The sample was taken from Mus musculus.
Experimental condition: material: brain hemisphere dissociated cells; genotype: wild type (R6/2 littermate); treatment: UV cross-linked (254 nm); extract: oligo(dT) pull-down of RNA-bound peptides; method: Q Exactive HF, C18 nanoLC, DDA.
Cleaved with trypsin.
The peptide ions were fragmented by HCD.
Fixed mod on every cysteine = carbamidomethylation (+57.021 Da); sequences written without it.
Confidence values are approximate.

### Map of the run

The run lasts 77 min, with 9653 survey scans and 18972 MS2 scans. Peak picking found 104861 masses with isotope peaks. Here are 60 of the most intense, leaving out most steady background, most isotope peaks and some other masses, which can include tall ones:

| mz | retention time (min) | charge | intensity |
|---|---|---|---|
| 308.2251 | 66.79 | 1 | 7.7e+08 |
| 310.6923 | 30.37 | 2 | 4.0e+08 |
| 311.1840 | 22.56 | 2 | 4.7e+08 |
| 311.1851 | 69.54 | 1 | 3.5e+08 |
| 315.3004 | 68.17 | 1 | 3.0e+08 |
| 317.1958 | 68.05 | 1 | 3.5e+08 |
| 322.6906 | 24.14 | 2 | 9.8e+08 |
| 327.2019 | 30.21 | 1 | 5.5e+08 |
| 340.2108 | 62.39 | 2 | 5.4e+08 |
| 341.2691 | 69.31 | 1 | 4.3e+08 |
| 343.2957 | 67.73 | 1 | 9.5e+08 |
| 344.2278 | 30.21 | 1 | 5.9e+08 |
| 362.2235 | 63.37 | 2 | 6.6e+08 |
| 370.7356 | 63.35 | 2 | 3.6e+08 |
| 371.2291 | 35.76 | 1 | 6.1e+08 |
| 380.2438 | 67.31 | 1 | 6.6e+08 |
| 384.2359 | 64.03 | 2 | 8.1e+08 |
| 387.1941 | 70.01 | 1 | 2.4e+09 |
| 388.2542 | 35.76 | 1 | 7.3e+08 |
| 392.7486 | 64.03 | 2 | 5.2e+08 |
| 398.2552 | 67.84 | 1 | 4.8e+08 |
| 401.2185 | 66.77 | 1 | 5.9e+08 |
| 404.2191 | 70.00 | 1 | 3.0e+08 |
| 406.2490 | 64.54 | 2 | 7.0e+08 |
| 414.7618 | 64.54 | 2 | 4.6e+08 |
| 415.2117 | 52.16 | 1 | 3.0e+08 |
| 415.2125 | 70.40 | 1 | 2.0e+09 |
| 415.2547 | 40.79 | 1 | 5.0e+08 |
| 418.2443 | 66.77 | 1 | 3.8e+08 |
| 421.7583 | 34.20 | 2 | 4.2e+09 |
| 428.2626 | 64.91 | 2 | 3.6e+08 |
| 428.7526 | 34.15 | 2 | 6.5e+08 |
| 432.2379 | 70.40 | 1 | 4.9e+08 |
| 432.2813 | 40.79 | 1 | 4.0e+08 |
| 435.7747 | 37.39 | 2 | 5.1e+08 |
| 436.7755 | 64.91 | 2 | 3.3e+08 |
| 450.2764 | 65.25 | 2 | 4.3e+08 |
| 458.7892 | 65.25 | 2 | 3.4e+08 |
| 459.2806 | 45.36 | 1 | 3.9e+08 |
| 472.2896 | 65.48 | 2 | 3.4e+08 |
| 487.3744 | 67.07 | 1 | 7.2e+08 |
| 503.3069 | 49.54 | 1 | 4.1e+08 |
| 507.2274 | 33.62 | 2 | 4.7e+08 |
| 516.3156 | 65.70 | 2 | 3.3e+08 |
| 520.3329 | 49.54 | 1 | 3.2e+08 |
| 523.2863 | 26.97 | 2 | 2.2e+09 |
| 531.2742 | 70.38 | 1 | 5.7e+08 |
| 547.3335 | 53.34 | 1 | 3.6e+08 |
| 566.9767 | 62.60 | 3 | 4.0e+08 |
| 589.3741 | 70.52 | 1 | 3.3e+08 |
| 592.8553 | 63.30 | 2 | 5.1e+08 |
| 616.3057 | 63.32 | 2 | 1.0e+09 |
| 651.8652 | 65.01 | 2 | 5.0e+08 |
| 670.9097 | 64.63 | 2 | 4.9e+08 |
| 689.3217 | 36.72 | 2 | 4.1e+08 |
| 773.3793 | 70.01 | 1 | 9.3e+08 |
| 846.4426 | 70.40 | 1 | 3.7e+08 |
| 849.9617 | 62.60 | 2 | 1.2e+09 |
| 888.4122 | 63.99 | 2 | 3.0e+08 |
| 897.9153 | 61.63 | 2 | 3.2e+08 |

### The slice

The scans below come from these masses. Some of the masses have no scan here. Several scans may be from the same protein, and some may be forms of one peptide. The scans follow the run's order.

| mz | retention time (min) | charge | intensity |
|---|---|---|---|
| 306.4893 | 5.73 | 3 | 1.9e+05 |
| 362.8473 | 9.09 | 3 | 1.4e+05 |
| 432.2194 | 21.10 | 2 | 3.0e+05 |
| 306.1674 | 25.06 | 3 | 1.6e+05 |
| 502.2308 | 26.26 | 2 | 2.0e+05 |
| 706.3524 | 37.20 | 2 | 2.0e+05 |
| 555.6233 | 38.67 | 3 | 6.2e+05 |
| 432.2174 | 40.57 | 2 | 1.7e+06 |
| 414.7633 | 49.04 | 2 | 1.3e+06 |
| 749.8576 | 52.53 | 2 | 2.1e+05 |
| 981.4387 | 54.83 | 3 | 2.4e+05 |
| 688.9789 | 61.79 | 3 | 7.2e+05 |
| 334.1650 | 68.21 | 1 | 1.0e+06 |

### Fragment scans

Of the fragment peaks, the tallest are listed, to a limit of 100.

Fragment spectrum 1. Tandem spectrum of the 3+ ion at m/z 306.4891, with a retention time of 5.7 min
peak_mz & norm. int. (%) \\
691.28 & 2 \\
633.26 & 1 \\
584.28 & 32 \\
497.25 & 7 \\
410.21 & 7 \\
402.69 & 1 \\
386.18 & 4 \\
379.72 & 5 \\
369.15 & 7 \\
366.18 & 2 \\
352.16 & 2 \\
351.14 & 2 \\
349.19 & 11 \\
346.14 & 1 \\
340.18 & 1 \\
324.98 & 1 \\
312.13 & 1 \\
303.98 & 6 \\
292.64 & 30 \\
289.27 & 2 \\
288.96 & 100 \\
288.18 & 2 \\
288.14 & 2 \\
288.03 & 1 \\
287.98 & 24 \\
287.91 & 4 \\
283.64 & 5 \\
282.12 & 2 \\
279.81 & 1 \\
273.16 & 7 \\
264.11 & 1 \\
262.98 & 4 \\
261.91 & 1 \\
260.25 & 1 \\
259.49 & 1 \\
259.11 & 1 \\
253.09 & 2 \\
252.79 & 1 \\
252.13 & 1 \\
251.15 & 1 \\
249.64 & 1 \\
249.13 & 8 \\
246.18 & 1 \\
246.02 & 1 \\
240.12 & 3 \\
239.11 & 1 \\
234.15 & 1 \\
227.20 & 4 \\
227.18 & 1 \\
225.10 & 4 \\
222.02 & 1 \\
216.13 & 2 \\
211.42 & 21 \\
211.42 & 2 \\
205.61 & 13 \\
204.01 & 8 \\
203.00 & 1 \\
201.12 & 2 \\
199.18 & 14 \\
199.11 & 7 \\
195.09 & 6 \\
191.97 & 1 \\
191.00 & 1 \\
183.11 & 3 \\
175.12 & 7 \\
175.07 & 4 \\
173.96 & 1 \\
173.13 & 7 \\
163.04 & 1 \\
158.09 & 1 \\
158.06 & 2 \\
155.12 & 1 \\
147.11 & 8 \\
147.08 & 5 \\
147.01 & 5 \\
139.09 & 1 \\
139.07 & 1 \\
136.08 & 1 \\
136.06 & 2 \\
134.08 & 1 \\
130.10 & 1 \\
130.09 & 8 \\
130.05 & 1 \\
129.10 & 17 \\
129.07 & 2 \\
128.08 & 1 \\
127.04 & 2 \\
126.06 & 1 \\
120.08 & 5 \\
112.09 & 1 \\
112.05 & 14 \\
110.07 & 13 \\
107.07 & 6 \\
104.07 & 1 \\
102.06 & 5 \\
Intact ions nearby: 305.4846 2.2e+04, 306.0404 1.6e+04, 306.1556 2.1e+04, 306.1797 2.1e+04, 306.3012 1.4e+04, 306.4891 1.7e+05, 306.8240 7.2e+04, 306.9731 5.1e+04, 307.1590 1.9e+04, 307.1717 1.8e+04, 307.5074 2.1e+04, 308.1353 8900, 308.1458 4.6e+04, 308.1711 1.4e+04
Peak annotations: nothing assigned
Interpretation: unassigned

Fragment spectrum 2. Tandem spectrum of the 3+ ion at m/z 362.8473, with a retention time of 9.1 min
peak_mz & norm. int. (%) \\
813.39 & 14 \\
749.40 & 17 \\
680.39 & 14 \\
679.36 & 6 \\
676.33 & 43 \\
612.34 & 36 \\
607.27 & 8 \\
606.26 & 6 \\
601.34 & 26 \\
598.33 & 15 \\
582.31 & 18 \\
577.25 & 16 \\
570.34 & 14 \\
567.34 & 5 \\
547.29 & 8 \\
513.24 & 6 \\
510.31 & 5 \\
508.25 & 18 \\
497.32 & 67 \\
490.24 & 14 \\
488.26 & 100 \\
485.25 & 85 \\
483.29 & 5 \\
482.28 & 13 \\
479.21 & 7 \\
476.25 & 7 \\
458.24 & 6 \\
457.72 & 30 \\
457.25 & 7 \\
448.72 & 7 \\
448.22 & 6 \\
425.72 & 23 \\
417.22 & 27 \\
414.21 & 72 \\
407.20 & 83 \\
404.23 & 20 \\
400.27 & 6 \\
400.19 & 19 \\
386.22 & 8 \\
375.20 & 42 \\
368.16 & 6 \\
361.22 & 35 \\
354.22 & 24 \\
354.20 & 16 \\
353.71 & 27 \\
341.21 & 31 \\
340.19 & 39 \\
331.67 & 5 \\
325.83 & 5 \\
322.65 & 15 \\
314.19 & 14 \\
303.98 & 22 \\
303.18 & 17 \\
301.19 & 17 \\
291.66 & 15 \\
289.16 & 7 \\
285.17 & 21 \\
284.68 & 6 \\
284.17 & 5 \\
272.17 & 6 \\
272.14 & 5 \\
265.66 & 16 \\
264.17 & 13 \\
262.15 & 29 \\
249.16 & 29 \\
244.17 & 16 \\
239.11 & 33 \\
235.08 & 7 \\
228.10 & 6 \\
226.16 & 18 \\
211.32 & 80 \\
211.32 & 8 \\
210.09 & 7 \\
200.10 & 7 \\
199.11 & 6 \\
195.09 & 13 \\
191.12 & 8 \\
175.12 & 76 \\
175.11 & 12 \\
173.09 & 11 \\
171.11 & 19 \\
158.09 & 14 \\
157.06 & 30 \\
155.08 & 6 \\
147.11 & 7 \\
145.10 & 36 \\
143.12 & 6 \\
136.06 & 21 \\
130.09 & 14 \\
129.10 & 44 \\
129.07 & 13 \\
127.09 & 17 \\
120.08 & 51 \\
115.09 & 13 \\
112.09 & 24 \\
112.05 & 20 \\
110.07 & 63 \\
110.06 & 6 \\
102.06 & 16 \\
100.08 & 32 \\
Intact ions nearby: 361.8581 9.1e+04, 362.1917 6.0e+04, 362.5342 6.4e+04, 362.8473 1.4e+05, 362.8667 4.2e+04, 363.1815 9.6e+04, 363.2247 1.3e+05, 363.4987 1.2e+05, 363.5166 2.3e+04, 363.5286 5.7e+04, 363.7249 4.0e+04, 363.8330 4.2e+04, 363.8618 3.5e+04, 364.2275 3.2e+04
Peak annotations:
147.11  y_1
244.17  y_2
301.19  y_3
448.22  y_4
547.29  y_5
676.33  y_6
813.39  y_7
407.20  y_7++
457.72  y_8++
508.25  y_9++
173.09  b_2
129.10  y_1-H2O
130.09  y_1-NH3
226.16  y_2-H2O
483.29  y_5-CH4SO
612.34  y_6-CH4SO
749.40  y_7-CH4SO
375.20  y_7-CH4SO++
425.72  y_8-CH4SO++
448.72  y_8-H2O++
476.25  y_9-CH4SO++
155.08  b_2-H2O
145.10  a_2
102.06  immonium E
110.07  immonium H
Interpretation: ATTHEVM[+15.9949]GPK
How sure: 99%

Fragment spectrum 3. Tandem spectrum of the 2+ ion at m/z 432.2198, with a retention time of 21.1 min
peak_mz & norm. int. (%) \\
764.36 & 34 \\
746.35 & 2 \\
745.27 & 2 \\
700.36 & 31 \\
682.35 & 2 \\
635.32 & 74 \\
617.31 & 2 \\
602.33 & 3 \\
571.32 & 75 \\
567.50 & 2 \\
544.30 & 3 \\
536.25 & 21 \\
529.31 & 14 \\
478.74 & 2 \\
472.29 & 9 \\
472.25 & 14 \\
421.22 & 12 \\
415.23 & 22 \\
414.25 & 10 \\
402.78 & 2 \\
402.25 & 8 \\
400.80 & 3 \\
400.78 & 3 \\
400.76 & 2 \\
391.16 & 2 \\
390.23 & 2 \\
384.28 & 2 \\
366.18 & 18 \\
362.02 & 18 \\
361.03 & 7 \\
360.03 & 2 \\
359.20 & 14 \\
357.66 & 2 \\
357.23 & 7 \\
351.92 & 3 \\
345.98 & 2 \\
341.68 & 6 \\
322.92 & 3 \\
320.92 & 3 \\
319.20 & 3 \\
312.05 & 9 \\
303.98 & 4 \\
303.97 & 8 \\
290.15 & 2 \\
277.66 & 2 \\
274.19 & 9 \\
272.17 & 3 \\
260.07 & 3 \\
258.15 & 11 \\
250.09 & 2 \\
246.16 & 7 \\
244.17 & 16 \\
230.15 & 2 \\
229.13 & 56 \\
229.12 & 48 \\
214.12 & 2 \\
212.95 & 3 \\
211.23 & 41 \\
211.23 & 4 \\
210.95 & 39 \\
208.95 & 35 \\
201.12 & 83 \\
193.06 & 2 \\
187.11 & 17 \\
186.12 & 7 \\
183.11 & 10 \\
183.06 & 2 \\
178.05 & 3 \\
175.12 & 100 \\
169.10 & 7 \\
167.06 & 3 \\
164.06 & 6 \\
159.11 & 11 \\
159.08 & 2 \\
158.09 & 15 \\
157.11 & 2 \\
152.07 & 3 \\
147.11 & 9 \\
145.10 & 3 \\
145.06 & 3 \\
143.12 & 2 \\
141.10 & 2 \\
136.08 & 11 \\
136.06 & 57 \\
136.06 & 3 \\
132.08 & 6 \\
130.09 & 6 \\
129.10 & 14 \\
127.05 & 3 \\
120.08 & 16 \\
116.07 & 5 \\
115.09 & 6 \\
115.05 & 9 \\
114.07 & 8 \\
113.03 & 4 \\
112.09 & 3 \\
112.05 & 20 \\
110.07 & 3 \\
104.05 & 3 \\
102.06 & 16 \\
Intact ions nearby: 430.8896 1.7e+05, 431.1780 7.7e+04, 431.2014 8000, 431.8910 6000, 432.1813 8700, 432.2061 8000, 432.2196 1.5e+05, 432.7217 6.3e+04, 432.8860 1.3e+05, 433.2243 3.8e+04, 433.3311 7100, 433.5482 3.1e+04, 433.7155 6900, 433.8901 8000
Peak annotations:
175.12  y_1
274.19  y_2
421.22  y_3
536.25  y_4
635.32  y_5
764.36  y_6
229.12  b_2
157.11  y_1-H2O
158.09  y_1-NH3
357.23  y_3-CH4SO
472.25  y_4-CH4SO
571.32  y_5-CH4SO
617.31  y_5-H2O
700.36  y_6-CH4SO
746.35  y_6-H2O
201.12  a_2
102.06  immonium E
104.05  immonium M
112.09  immonium R-NH3
Interpretation: VEVDM[+15.9949]VR
How sure: 99%

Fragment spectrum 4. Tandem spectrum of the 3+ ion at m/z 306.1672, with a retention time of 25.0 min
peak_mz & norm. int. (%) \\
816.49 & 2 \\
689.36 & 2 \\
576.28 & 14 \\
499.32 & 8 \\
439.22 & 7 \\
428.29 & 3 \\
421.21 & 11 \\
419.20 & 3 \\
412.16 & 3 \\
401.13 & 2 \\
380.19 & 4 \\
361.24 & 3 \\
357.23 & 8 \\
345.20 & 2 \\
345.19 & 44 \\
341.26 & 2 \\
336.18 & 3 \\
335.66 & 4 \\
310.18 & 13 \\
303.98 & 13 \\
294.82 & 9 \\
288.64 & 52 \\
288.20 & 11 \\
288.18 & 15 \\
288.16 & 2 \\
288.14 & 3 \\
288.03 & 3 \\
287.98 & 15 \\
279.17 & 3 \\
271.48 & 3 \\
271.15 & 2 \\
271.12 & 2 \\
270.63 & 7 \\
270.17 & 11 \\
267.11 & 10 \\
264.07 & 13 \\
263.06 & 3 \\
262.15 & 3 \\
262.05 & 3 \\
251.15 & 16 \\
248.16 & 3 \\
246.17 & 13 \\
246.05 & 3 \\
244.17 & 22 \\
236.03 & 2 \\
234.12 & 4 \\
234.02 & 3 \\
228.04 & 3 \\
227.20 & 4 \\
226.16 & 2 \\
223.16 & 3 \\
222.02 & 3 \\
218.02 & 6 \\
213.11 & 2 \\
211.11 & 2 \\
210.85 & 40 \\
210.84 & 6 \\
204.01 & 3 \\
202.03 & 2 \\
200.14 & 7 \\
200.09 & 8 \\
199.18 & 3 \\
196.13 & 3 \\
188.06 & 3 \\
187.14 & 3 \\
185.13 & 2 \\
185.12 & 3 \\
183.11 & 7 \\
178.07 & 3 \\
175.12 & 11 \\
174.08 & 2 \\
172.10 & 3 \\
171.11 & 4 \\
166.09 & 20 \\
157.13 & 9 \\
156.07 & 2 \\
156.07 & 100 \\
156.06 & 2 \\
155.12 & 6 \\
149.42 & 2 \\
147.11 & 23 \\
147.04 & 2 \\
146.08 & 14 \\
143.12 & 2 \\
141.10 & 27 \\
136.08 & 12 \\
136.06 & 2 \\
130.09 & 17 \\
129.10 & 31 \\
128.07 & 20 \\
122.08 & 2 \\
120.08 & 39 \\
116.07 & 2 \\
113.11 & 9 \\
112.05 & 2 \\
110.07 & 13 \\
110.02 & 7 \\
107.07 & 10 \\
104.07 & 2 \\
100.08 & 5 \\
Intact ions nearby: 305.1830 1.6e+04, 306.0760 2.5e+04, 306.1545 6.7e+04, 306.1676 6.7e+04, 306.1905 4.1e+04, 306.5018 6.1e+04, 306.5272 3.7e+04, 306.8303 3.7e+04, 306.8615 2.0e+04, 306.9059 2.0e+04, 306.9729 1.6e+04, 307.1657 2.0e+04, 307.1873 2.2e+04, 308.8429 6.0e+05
Peak annotations:
147.11  y_1
310.18  y_2
439.22  y_3
576.28  y_4
288.64  y_4++
689.36  y_5
345.19  y_5++
129.10  y_1-H2O
130.09  y_1-NH3
421.21  y_3-H2O
336.18  y_5-H2O++
211.11  b_2-NH3
200.14  a_2
380.19  internal LHE
110.07  immonium H
136.08  immonium Y
Interpretation: NLLHEYK
How sure: 99%

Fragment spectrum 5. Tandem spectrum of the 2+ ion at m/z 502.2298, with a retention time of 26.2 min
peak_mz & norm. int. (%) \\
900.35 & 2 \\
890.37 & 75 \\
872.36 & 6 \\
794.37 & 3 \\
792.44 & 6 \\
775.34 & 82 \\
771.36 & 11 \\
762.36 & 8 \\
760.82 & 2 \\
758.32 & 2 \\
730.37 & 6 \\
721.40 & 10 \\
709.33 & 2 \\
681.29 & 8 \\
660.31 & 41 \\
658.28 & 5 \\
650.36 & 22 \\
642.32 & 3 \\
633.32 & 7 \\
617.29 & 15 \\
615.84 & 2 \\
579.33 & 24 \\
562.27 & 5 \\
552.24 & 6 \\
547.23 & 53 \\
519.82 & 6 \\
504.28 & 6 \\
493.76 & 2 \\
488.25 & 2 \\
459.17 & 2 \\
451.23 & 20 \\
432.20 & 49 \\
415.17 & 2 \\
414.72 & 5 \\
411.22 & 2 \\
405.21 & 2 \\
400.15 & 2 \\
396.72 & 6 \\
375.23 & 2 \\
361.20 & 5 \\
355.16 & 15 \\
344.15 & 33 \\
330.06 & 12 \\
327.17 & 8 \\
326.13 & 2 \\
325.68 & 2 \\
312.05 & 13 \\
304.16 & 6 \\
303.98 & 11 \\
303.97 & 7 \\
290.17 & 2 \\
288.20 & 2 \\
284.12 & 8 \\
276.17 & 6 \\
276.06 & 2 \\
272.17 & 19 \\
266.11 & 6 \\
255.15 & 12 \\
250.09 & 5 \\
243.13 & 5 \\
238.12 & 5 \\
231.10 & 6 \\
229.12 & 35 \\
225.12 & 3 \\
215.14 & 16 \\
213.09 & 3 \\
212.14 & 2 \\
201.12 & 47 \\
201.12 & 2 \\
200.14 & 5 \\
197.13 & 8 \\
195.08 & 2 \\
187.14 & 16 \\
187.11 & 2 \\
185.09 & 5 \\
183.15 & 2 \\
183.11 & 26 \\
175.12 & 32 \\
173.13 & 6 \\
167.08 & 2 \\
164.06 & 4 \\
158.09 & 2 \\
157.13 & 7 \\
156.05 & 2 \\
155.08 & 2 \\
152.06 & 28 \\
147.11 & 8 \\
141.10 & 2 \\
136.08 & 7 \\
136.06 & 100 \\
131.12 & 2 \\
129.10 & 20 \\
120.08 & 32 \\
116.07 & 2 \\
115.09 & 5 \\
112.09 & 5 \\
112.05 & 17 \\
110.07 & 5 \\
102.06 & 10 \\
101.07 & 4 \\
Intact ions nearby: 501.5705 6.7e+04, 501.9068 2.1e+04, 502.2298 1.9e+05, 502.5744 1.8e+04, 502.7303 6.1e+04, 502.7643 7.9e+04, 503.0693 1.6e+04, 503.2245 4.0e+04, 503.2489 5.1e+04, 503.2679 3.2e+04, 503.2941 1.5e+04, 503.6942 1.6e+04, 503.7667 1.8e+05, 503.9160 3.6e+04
Peak annotations:
175.12  y_1
272.17  y_2
432.20  y_3
547.23  y_4
660.31  y_5
775.34  y_6
890.37  y_7
229.12  b_2
344.15  b_3
158.09  y_1-NH3
255.15  y_2-NH3
415.17  y_3-NH3
758.32  y_6-NH3
872.36  y_7-H2O
326.13  b_3-H2O
201.12  a_2
276.06  internal DC
459.17  internal DDLD
112.09  immonium R-NH3
Interpretation: LDDLDCPR
How sure: 99%

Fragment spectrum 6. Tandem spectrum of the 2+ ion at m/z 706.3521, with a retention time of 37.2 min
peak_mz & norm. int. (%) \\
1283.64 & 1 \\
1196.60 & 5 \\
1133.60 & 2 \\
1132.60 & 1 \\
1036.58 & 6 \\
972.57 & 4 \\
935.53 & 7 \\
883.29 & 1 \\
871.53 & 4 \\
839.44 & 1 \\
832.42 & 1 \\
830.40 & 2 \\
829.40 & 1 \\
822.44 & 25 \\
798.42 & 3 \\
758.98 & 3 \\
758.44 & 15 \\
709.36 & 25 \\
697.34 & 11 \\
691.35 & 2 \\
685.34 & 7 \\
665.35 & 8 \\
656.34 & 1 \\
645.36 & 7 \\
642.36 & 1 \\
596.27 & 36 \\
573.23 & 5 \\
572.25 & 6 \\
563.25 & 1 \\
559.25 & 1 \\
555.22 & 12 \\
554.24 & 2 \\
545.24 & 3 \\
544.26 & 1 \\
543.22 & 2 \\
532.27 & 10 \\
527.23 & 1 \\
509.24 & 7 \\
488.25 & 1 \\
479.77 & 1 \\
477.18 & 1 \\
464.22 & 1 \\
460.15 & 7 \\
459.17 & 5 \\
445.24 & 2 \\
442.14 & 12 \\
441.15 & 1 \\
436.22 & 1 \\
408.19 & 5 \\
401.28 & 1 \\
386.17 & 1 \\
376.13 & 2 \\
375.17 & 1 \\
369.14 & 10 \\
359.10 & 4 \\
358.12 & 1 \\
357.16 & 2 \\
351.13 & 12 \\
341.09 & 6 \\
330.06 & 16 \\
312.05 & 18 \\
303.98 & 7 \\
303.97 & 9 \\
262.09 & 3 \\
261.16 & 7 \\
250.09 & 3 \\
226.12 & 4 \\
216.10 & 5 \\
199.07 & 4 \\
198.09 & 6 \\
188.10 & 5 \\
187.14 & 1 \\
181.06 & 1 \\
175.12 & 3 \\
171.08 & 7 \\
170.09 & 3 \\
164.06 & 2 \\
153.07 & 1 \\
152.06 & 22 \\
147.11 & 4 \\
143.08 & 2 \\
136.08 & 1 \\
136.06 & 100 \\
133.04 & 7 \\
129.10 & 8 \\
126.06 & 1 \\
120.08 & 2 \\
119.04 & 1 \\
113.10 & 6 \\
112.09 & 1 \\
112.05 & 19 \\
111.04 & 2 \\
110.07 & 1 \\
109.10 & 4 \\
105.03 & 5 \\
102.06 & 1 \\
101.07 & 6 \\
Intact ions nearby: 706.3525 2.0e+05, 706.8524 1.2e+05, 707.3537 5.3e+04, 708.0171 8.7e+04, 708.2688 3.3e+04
Peak annotations:
147.11  y_1
261.16  y_2
408.19  y_3
509.24  y_4
596.27  y_5
709.36  y_6
822.44  y_7
935.53  y_8
1036.58  y_9
1196.60  y_10
1283.64  y_11
216.10  b_2
376.13  b_3
477.18  b_4
129.10  y_1-H2O
445.24  y_4-CH4SO
532.27  y_5-CH4SO
645.36  y_6-CH4SO
691.35  y_6-H2O
758.44  y_7-CH4SO
871.53  y_8-CH4SO
972.57  y_9-CH4SO
1132.60  y_10-CH4SO
198.09  b_2-H2O
199.07  b_2-NH3
358.12  b_3-H2O
359.10  b_3-NH3
459.17  b_4-H2O
460.15  b_4-NH3
572.25  b_5-H2O
573.23  b_5-NH3
685.34  b_6-H2O
798.42  b_7-H2O
101.07  a_1
188.10  a_2
697.34  parent-H2O++
357.16  internal CTI-H2O
375.17  internal CTI
488.25  internal CTIL
133.04  immonium C(cam)
1133.60  y_10-CH4SO M+1
Interpretation: QSCTILISTM[+15.9949]NK
How sure: 99%

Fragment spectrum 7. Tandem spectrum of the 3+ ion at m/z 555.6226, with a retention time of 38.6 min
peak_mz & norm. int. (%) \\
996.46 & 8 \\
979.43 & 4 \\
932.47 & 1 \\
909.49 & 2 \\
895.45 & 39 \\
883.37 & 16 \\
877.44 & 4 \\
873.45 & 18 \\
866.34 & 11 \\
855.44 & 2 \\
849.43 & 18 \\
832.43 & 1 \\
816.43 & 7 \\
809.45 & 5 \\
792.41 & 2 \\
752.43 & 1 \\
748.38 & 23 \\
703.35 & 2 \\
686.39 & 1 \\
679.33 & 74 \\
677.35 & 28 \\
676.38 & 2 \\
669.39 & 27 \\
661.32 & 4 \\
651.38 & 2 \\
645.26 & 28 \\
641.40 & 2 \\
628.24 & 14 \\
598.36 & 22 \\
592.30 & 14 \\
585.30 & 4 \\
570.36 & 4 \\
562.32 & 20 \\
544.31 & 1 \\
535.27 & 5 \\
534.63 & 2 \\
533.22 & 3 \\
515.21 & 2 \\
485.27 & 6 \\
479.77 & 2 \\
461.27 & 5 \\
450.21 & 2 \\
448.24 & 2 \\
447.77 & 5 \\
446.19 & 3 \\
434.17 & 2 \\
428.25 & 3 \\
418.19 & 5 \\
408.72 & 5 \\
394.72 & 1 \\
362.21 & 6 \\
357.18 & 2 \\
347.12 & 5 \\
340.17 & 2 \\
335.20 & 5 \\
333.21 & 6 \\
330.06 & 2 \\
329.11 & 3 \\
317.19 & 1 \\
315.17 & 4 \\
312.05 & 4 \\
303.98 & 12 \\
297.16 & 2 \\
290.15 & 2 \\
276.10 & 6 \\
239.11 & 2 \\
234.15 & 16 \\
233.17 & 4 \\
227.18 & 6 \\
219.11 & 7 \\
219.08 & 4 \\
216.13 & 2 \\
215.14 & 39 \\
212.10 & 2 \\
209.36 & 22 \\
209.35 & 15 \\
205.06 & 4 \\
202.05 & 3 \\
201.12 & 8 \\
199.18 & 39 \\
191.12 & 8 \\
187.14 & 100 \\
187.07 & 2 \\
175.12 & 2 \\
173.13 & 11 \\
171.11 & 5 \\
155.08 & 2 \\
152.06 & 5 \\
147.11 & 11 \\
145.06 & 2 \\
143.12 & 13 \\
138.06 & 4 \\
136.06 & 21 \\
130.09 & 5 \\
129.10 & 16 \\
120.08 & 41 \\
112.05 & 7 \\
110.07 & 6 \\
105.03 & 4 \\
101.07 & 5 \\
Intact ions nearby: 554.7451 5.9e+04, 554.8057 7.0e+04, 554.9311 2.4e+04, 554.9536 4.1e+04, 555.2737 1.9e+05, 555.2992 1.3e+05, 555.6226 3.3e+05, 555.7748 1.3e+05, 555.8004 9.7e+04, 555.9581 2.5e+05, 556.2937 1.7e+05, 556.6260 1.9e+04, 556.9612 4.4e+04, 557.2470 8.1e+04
Peak annotations:
147.11  y_1
234.15  y_2
333.21  y_3
448.24  y_4
535.27  y_5
592.30  y_6
679.33  y_7
340.17  y_7++
792.41  y_8
849.43  y_9
315.17  b_3
428.25  b_4
485.27  b_5
598.36  b_6
669.39  b_7
335.20  b_7++
816.43  b_8
408.72  b_8++
873.45  b_9
129.10  y_1-H2O
130.09  y_1-NH3
216.13  y_2-H2O
661.32  y_7-H2O
932.47  y_10-CH4SO
297.16  b_3-H2O
651.38  b_7-H2O
752.43  b_8-CH4SO
809.45  b_9-CH4SO
855.44  b_9-H2O
570.36  a_6
641.40  a_7
276.10  internal AM[+15.9949]G
347.12  internal SGSD
357.18  internal ADIG
Interpretation: KADIGIAM[+15.9949]GISGSDVSK
How sure: 99%

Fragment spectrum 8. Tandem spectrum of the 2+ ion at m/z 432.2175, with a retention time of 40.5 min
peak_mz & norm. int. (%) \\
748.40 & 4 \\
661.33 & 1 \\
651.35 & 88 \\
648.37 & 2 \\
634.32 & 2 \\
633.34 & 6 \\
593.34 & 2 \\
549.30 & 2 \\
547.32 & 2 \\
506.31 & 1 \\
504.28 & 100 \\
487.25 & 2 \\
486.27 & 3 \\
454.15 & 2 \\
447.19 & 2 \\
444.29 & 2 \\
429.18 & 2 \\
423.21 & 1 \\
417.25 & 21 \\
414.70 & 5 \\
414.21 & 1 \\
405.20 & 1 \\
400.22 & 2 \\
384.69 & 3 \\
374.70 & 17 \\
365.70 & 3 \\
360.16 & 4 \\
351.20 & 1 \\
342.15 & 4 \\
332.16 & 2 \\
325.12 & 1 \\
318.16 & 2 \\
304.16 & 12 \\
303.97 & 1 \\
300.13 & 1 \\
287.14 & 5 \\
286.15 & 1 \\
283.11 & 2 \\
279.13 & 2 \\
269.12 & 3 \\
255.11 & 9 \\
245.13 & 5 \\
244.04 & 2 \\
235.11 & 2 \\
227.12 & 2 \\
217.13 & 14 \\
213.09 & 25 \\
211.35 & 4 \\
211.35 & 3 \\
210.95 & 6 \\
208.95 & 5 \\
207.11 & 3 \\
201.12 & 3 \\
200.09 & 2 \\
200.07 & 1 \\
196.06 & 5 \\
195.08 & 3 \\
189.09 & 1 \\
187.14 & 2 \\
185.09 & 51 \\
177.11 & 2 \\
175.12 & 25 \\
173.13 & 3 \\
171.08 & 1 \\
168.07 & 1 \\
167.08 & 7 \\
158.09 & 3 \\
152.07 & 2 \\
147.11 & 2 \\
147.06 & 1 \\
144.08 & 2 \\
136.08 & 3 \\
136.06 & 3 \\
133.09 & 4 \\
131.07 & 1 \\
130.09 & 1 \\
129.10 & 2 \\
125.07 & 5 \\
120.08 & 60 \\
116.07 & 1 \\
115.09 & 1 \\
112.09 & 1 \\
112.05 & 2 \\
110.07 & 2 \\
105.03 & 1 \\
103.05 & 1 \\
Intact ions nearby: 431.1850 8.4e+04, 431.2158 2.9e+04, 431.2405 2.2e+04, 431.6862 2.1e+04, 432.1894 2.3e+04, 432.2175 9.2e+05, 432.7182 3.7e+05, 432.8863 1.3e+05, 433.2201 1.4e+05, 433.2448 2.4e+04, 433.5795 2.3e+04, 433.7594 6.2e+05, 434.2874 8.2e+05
Peak annotations:
175.12  y_1
304.16  y_2
417.25  y_3
504.28  y_4
651.35  y_5
748.40  y_6
374.70  y_6++
213.09  b_2
360.16  b_3
447.19  b_4
158.09  y_1-NH3
286.15  y_2-H2O
287.14  y_2-NH3
400.22  y_3-NH3
486.27  y_4-H2O
487.25  y_4-NH3
633.34  y_5-H2O
634.32  y_5-NH3
365.70  y_6-H2O++
195.08  b_2-H2O
342.15  b_3-H2O
429.18  b_4-H2O
185.09  a_2
332.16  a_3
423.21  parent-H2O++
173.13  internal SI-CO
201.12  internal SI
207.11  internal FS-CO
217.13  internal PF-CO
235.11  internal FS
245.13  internal PF
112.09  immonium R-NH3
120.08  immonium F
Interpretation: DPFSIER
How sure: 99%

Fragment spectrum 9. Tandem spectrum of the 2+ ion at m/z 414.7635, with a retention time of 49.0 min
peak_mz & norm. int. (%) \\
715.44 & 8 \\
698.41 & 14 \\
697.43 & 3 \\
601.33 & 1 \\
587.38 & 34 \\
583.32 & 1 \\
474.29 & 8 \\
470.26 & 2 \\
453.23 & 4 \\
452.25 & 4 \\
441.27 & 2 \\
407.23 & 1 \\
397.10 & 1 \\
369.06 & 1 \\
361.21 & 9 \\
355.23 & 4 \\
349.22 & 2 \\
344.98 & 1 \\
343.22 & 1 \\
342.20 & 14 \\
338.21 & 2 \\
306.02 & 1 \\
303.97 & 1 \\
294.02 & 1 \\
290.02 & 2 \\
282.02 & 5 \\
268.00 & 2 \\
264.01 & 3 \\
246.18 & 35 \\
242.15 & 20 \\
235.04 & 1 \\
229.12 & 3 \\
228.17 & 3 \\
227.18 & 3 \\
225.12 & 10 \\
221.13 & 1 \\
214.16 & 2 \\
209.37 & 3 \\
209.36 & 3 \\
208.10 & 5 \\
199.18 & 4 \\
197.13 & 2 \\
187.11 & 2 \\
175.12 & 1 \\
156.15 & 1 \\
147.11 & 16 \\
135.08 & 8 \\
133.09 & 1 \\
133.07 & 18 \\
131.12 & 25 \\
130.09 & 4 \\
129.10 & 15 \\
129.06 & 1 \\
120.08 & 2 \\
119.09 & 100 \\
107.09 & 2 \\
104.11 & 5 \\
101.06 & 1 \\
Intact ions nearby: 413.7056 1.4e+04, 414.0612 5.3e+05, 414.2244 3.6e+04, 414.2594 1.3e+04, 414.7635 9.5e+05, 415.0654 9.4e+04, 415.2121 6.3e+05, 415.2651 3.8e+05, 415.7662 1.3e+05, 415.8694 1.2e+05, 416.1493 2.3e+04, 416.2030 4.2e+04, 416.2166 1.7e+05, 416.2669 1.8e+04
Peak annotations:
147.11  y_1
246.18  y_2
361.21  y_3
474.29  y_4
587.38  y_5
715.44  y_6
242.15  b_2
355.23  b_3
129.10  y_1-H2O
130.09  y_1-NH3
228.17  y_2-H2O
697.43  y_6-H2O
698.41  y_6-NH3
349.22  y_6-H2O++
225.12  b_2-NH3
338.21  b_3-NH3
214.16  a_2
342.20  internal LLD
441.27  internal LLDV
470.26  internal QLLD
Interpretation: LQLLDVK
How sure: 99%

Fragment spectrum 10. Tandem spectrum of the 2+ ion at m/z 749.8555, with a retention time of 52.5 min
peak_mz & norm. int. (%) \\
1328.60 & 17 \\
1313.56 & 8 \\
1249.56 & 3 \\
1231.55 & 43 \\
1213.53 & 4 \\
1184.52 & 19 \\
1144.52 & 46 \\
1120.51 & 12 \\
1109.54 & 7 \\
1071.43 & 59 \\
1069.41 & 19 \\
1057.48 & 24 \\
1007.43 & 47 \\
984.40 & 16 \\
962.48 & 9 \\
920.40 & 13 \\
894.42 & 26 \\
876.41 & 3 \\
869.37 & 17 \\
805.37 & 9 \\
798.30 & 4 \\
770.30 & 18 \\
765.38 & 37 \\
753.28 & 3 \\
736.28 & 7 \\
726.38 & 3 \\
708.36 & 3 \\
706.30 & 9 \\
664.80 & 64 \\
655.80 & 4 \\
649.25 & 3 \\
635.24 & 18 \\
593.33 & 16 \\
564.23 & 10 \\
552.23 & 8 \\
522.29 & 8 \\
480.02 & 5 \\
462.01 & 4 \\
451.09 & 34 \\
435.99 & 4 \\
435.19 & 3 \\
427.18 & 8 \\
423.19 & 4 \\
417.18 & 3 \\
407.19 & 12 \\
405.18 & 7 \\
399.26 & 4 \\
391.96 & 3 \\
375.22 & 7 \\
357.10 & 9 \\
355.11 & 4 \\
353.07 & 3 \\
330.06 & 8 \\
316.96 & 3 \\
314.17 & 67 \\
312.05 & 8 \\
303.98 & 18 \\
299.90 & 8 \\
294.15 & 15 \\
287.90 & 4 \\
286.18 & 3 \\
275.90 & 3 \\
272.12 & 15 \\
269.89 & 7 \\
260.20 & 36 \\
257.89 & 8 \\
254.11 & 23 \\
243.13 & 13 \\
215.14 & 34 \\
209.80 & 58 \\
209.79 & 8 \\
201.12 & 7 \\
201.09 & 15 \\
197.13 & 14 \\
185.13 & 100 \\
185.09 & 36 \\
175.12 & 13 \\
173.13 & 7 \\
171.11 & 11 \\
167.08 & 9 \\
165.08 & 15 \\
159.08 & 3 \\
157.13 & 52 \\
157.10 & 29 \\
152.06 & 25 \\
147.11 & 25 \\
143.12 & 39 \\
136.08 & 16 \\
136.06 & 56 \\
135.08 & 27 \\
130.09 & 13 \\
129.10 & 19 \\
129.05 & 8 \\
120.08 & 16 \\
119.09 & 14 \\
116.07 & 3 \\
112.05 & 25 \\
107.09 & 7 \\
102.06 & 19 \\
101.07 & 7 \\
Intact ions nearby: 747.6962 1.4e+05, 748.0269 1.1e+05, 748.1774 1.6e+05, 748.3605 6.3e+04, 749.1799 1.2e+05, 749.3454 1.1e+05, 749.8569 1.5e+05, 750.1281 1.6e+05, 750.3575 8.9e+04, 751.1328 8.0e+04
Peak annotations:
147.11  y_1
260.20  y_2
375.22  y_3
522.29  y_4
593.33  y_5
708.36  y_6
765.38  y_7
894.42  y_8
1057.48  y_9
1144.52  y_10
1231.55  y_11
1328.60  y_12
664.80  y_12++
171.11  b_2
129.10  y_1-H2O
130.09  y_1-NH3
876.41  y_8-H2O
1213.53  y_11-H2O
655.80  y_12-H2O++
143.12  a_2
254.11  internal PSS-H2O
272.12  internal PSS
435.19  internal PSSY
564.23  internal PSSYE
102.06  immonium E
120.08  immonium F
136.08  immonium Y
Interpretation: AVPSSYEGDAFDLK
How sure: 99%

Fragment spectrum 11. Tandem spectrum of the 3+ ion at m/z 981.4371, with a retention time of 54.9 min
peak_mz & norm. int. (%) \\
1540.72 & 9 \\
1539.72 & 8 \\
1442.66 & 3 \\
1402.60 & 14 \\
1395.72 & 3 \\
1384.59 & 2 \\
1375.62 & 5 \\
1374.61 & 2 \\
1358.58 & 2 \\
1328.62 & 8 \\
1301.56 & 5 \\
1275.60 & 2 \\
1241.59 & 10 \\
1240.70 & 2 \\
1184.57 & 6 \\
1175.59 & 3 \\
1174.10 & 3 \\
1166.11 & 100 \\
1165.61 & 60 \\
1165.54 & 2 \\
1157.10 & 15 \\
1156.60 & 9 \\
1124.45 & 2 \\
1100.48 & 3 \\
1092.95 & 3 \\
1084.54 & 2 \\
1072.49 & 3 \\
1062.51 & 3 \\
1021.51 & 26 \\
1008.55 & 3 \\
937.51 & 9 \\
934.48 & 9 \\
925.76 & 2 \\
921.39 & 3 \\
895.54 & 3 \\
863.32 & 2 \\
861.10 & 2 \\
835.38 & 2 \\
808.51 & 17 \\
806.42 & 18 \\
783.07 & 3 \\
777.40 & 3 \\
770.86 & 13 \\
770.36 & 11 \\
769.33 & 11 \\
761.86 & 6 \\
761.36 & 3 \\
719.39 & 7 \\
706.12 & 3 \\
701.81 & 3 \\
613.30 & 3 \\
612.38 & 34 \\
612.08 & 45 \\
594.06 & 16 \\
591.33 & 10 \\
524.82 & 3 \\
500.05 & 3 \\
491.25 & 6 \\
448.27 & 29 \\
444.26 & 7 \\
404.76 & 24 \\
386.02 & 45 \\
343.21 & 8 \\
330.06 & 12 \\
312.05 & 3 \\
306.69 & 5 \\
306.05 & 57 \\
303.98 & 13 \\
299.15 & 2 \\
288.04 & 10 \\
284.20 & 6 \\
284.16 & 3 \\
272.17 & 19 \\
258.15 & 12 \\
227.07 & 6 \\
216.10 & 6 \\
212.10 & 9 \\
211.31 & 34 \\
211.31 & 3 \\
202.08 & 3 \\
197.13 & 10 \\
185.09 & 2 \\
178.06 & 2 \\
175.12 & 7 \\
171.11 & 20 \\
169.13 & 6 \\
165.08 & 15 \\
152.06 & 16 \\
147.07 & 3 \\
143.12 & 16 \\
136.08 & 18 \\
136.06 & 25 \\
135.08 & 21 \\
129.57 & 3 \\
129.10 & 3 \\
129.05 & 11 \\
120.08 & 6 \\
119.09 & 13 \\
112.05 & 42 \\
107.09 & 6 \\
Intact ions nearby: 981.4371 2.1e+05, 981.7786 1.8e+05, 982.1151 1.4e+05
Peak annotations:
175.12  y_1
272.17  y_2
343.21  y_3
444.26  y_4
591.33  y_5
719.39  y_6
806.42  y_7
934.48  y_8
1021.51  y_9
1184.57  y_10
1241.59  y_11
1328.62  y_12
1442.66  y_13
1539.72  y_14
770.36  y_14++
769.33  b_7
1100.48  b_10
1301.56  b_12
1402.60  b_13
701.81  b_13++
761.36  y_14-H2O++
761.86  y_14-NH3++
1384.59  b_13-H2O
1072.49  a_10
1374.61  a_13
120.08  immonium F
136.08  immonium Y
770.86  y_14++ M+1
1375.62  a_13 M+1
1540.72  y_14 M+1
Interpretation: GGYDGYRPSFSNTPNSGYSQSQFTAPR with an M+1 precursor
How sure: 65%
Not ruled out: GGYDGYRPSFSNTPN[+0.9840]SGYSQSQFTAPR, probability 20%; another sequence or form, probability 15%

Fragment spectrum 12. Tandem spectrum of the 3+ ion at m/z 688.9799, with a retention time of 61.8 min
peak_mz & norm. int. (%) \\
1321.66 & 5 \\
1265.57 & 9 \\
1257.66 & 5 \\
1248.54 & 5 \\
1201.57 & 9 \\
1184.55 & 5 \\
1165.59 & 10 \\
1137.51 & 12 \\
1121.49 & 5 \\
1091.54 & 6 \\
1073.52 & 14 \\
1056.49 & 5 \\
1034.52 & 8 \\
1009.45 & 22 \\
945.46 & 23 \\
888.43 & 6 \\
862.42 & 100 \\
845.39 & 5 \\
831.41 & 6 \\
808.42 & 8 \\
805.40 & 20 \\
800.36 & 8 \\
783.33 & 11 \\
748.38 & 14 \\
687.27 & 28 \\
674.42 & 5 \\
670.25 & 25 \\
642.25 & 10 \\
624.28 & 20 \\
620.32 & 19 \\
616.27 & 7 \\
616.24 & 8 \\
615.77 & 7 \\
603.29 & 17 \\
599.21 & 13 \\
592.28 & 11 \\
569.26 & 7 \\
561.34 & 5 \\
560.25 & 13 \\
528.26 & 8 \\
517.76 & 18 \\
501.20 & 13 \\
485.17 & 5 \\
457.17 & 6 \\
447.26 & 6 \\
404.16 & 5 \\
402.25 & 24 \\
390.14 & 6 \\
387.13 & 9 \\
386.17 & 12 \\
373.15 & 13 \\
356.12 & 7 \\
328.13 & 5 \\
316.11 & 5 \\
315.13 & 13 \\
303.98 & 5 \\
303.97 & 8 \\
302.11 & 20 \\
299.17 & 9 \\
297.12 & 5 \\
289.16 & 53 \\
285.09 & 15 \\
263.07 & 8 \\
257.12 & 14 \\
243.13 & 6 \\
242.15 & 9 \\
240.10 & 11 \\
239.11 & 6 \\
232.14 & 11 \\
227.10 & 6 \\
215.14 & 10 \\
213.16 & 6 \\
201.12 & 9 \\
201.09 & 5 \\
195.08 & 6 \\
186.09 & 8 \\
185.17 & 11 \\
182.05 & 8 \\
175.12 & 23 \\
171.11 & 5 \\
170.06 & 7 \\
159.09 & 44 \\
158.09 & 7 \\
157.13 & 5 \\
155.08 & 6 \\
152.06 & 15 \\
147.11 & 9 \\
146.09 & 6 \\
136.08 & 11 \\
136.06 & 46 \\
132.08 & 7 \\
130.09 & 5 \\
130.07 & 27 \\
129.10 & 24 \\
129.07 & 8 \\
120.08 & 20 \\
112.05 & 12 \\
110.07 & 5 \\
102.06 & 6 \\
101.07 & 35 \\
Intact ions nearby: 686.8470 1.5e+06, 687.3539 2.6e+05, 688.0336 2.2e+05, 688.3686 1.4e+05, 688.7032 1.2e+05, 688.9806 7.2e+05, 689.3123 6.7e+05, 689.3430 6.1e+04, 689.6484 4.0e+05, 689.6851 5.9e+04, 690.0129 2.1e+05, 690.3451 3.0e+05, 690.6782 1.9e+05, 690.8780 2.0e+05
Peak annotations:
175.12  y_1
232.14  y_2
289.16  y_3
402.25  y_4
620.32  y_5
748.38  y_6
805.40  y_7
862.42  y_8
1009.45  y_9
1137.51  y_10
569.26  y_10++
1265.57  y_11
302.11  b_2
373.15  b_3
616.24  b_5
687.27  b_6
800.36  b_7
1056.49  b_9
158.09  y_1-NH3
603.29  y_5-NH3
845.39  y_8-NH3
945.46  y_9-CH4SO
1073.52  y_10-CH4SO
1201.57  y_11-CH4SO
1248.54  y_11-NH3
599.21  b_5-NH3
670.25  b_6-NH3
783.33  b_7-NH3
171.11  internal LG
186.09  internal NA
201.09  internal AE
242.15  internal IQ
257.12  internal QQ
297.12  internal AEN-H2O
299.17  internal NAI
315.13  internal AEN
316.11  internal DAE
386.17  internal AENA
390.14  internal QM[+15.9949]GG
404.16  internal QQM[+15.9949]
101.07  immonium Q
102.06  immonium E
159.09  immonium W
Interpretation: WDAENAIQQM[+15.9949]GGQW[+31.9898]LGGR
How sure: 90%

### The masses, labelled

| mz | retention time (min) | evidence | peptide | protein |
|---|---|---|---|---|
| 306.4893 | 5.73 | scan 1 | unknown | - |
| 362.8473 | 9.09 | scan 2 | ATTHEVM[+15.9949]GPK | Snap91 |
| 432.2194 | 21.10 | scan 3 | VEVDM[+15.9949]VR | Pigs |
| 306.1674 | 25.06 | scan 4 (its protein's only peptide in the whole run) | NLLHEYK | Clmn (rests on one peptide) |
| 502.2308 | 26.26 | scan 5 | LDDLDCPR | Icam5 |
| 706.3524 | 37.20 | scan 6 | QSCTILISTM[+15.9949]NK | Dctn1 |
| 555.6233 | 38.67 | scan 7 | KADIGIAM[+15.9949]GISGSDVSK | Atp1a2 |
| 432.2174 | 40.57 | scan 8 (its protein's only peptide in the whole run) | DPFSIER | Cpeb1 (rests on one peptide) |
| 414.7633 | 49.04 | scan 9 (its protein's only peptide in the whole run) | LQLLDVK | Vac14 (rests on one peptide) |
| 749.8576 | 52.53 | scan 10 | AVPSSYEGDAFDLK | Vps13c |
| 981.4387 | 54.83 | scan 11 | GGYDGYRPSFSNTPNSGYSQSQFTAPR with an M+1 precursor (uncertain) | Caprin1 |
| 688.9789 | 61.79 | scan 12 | WDAENAIQQM[+15.9949]GGQW[+31.9898]LGGR | Tia1 |
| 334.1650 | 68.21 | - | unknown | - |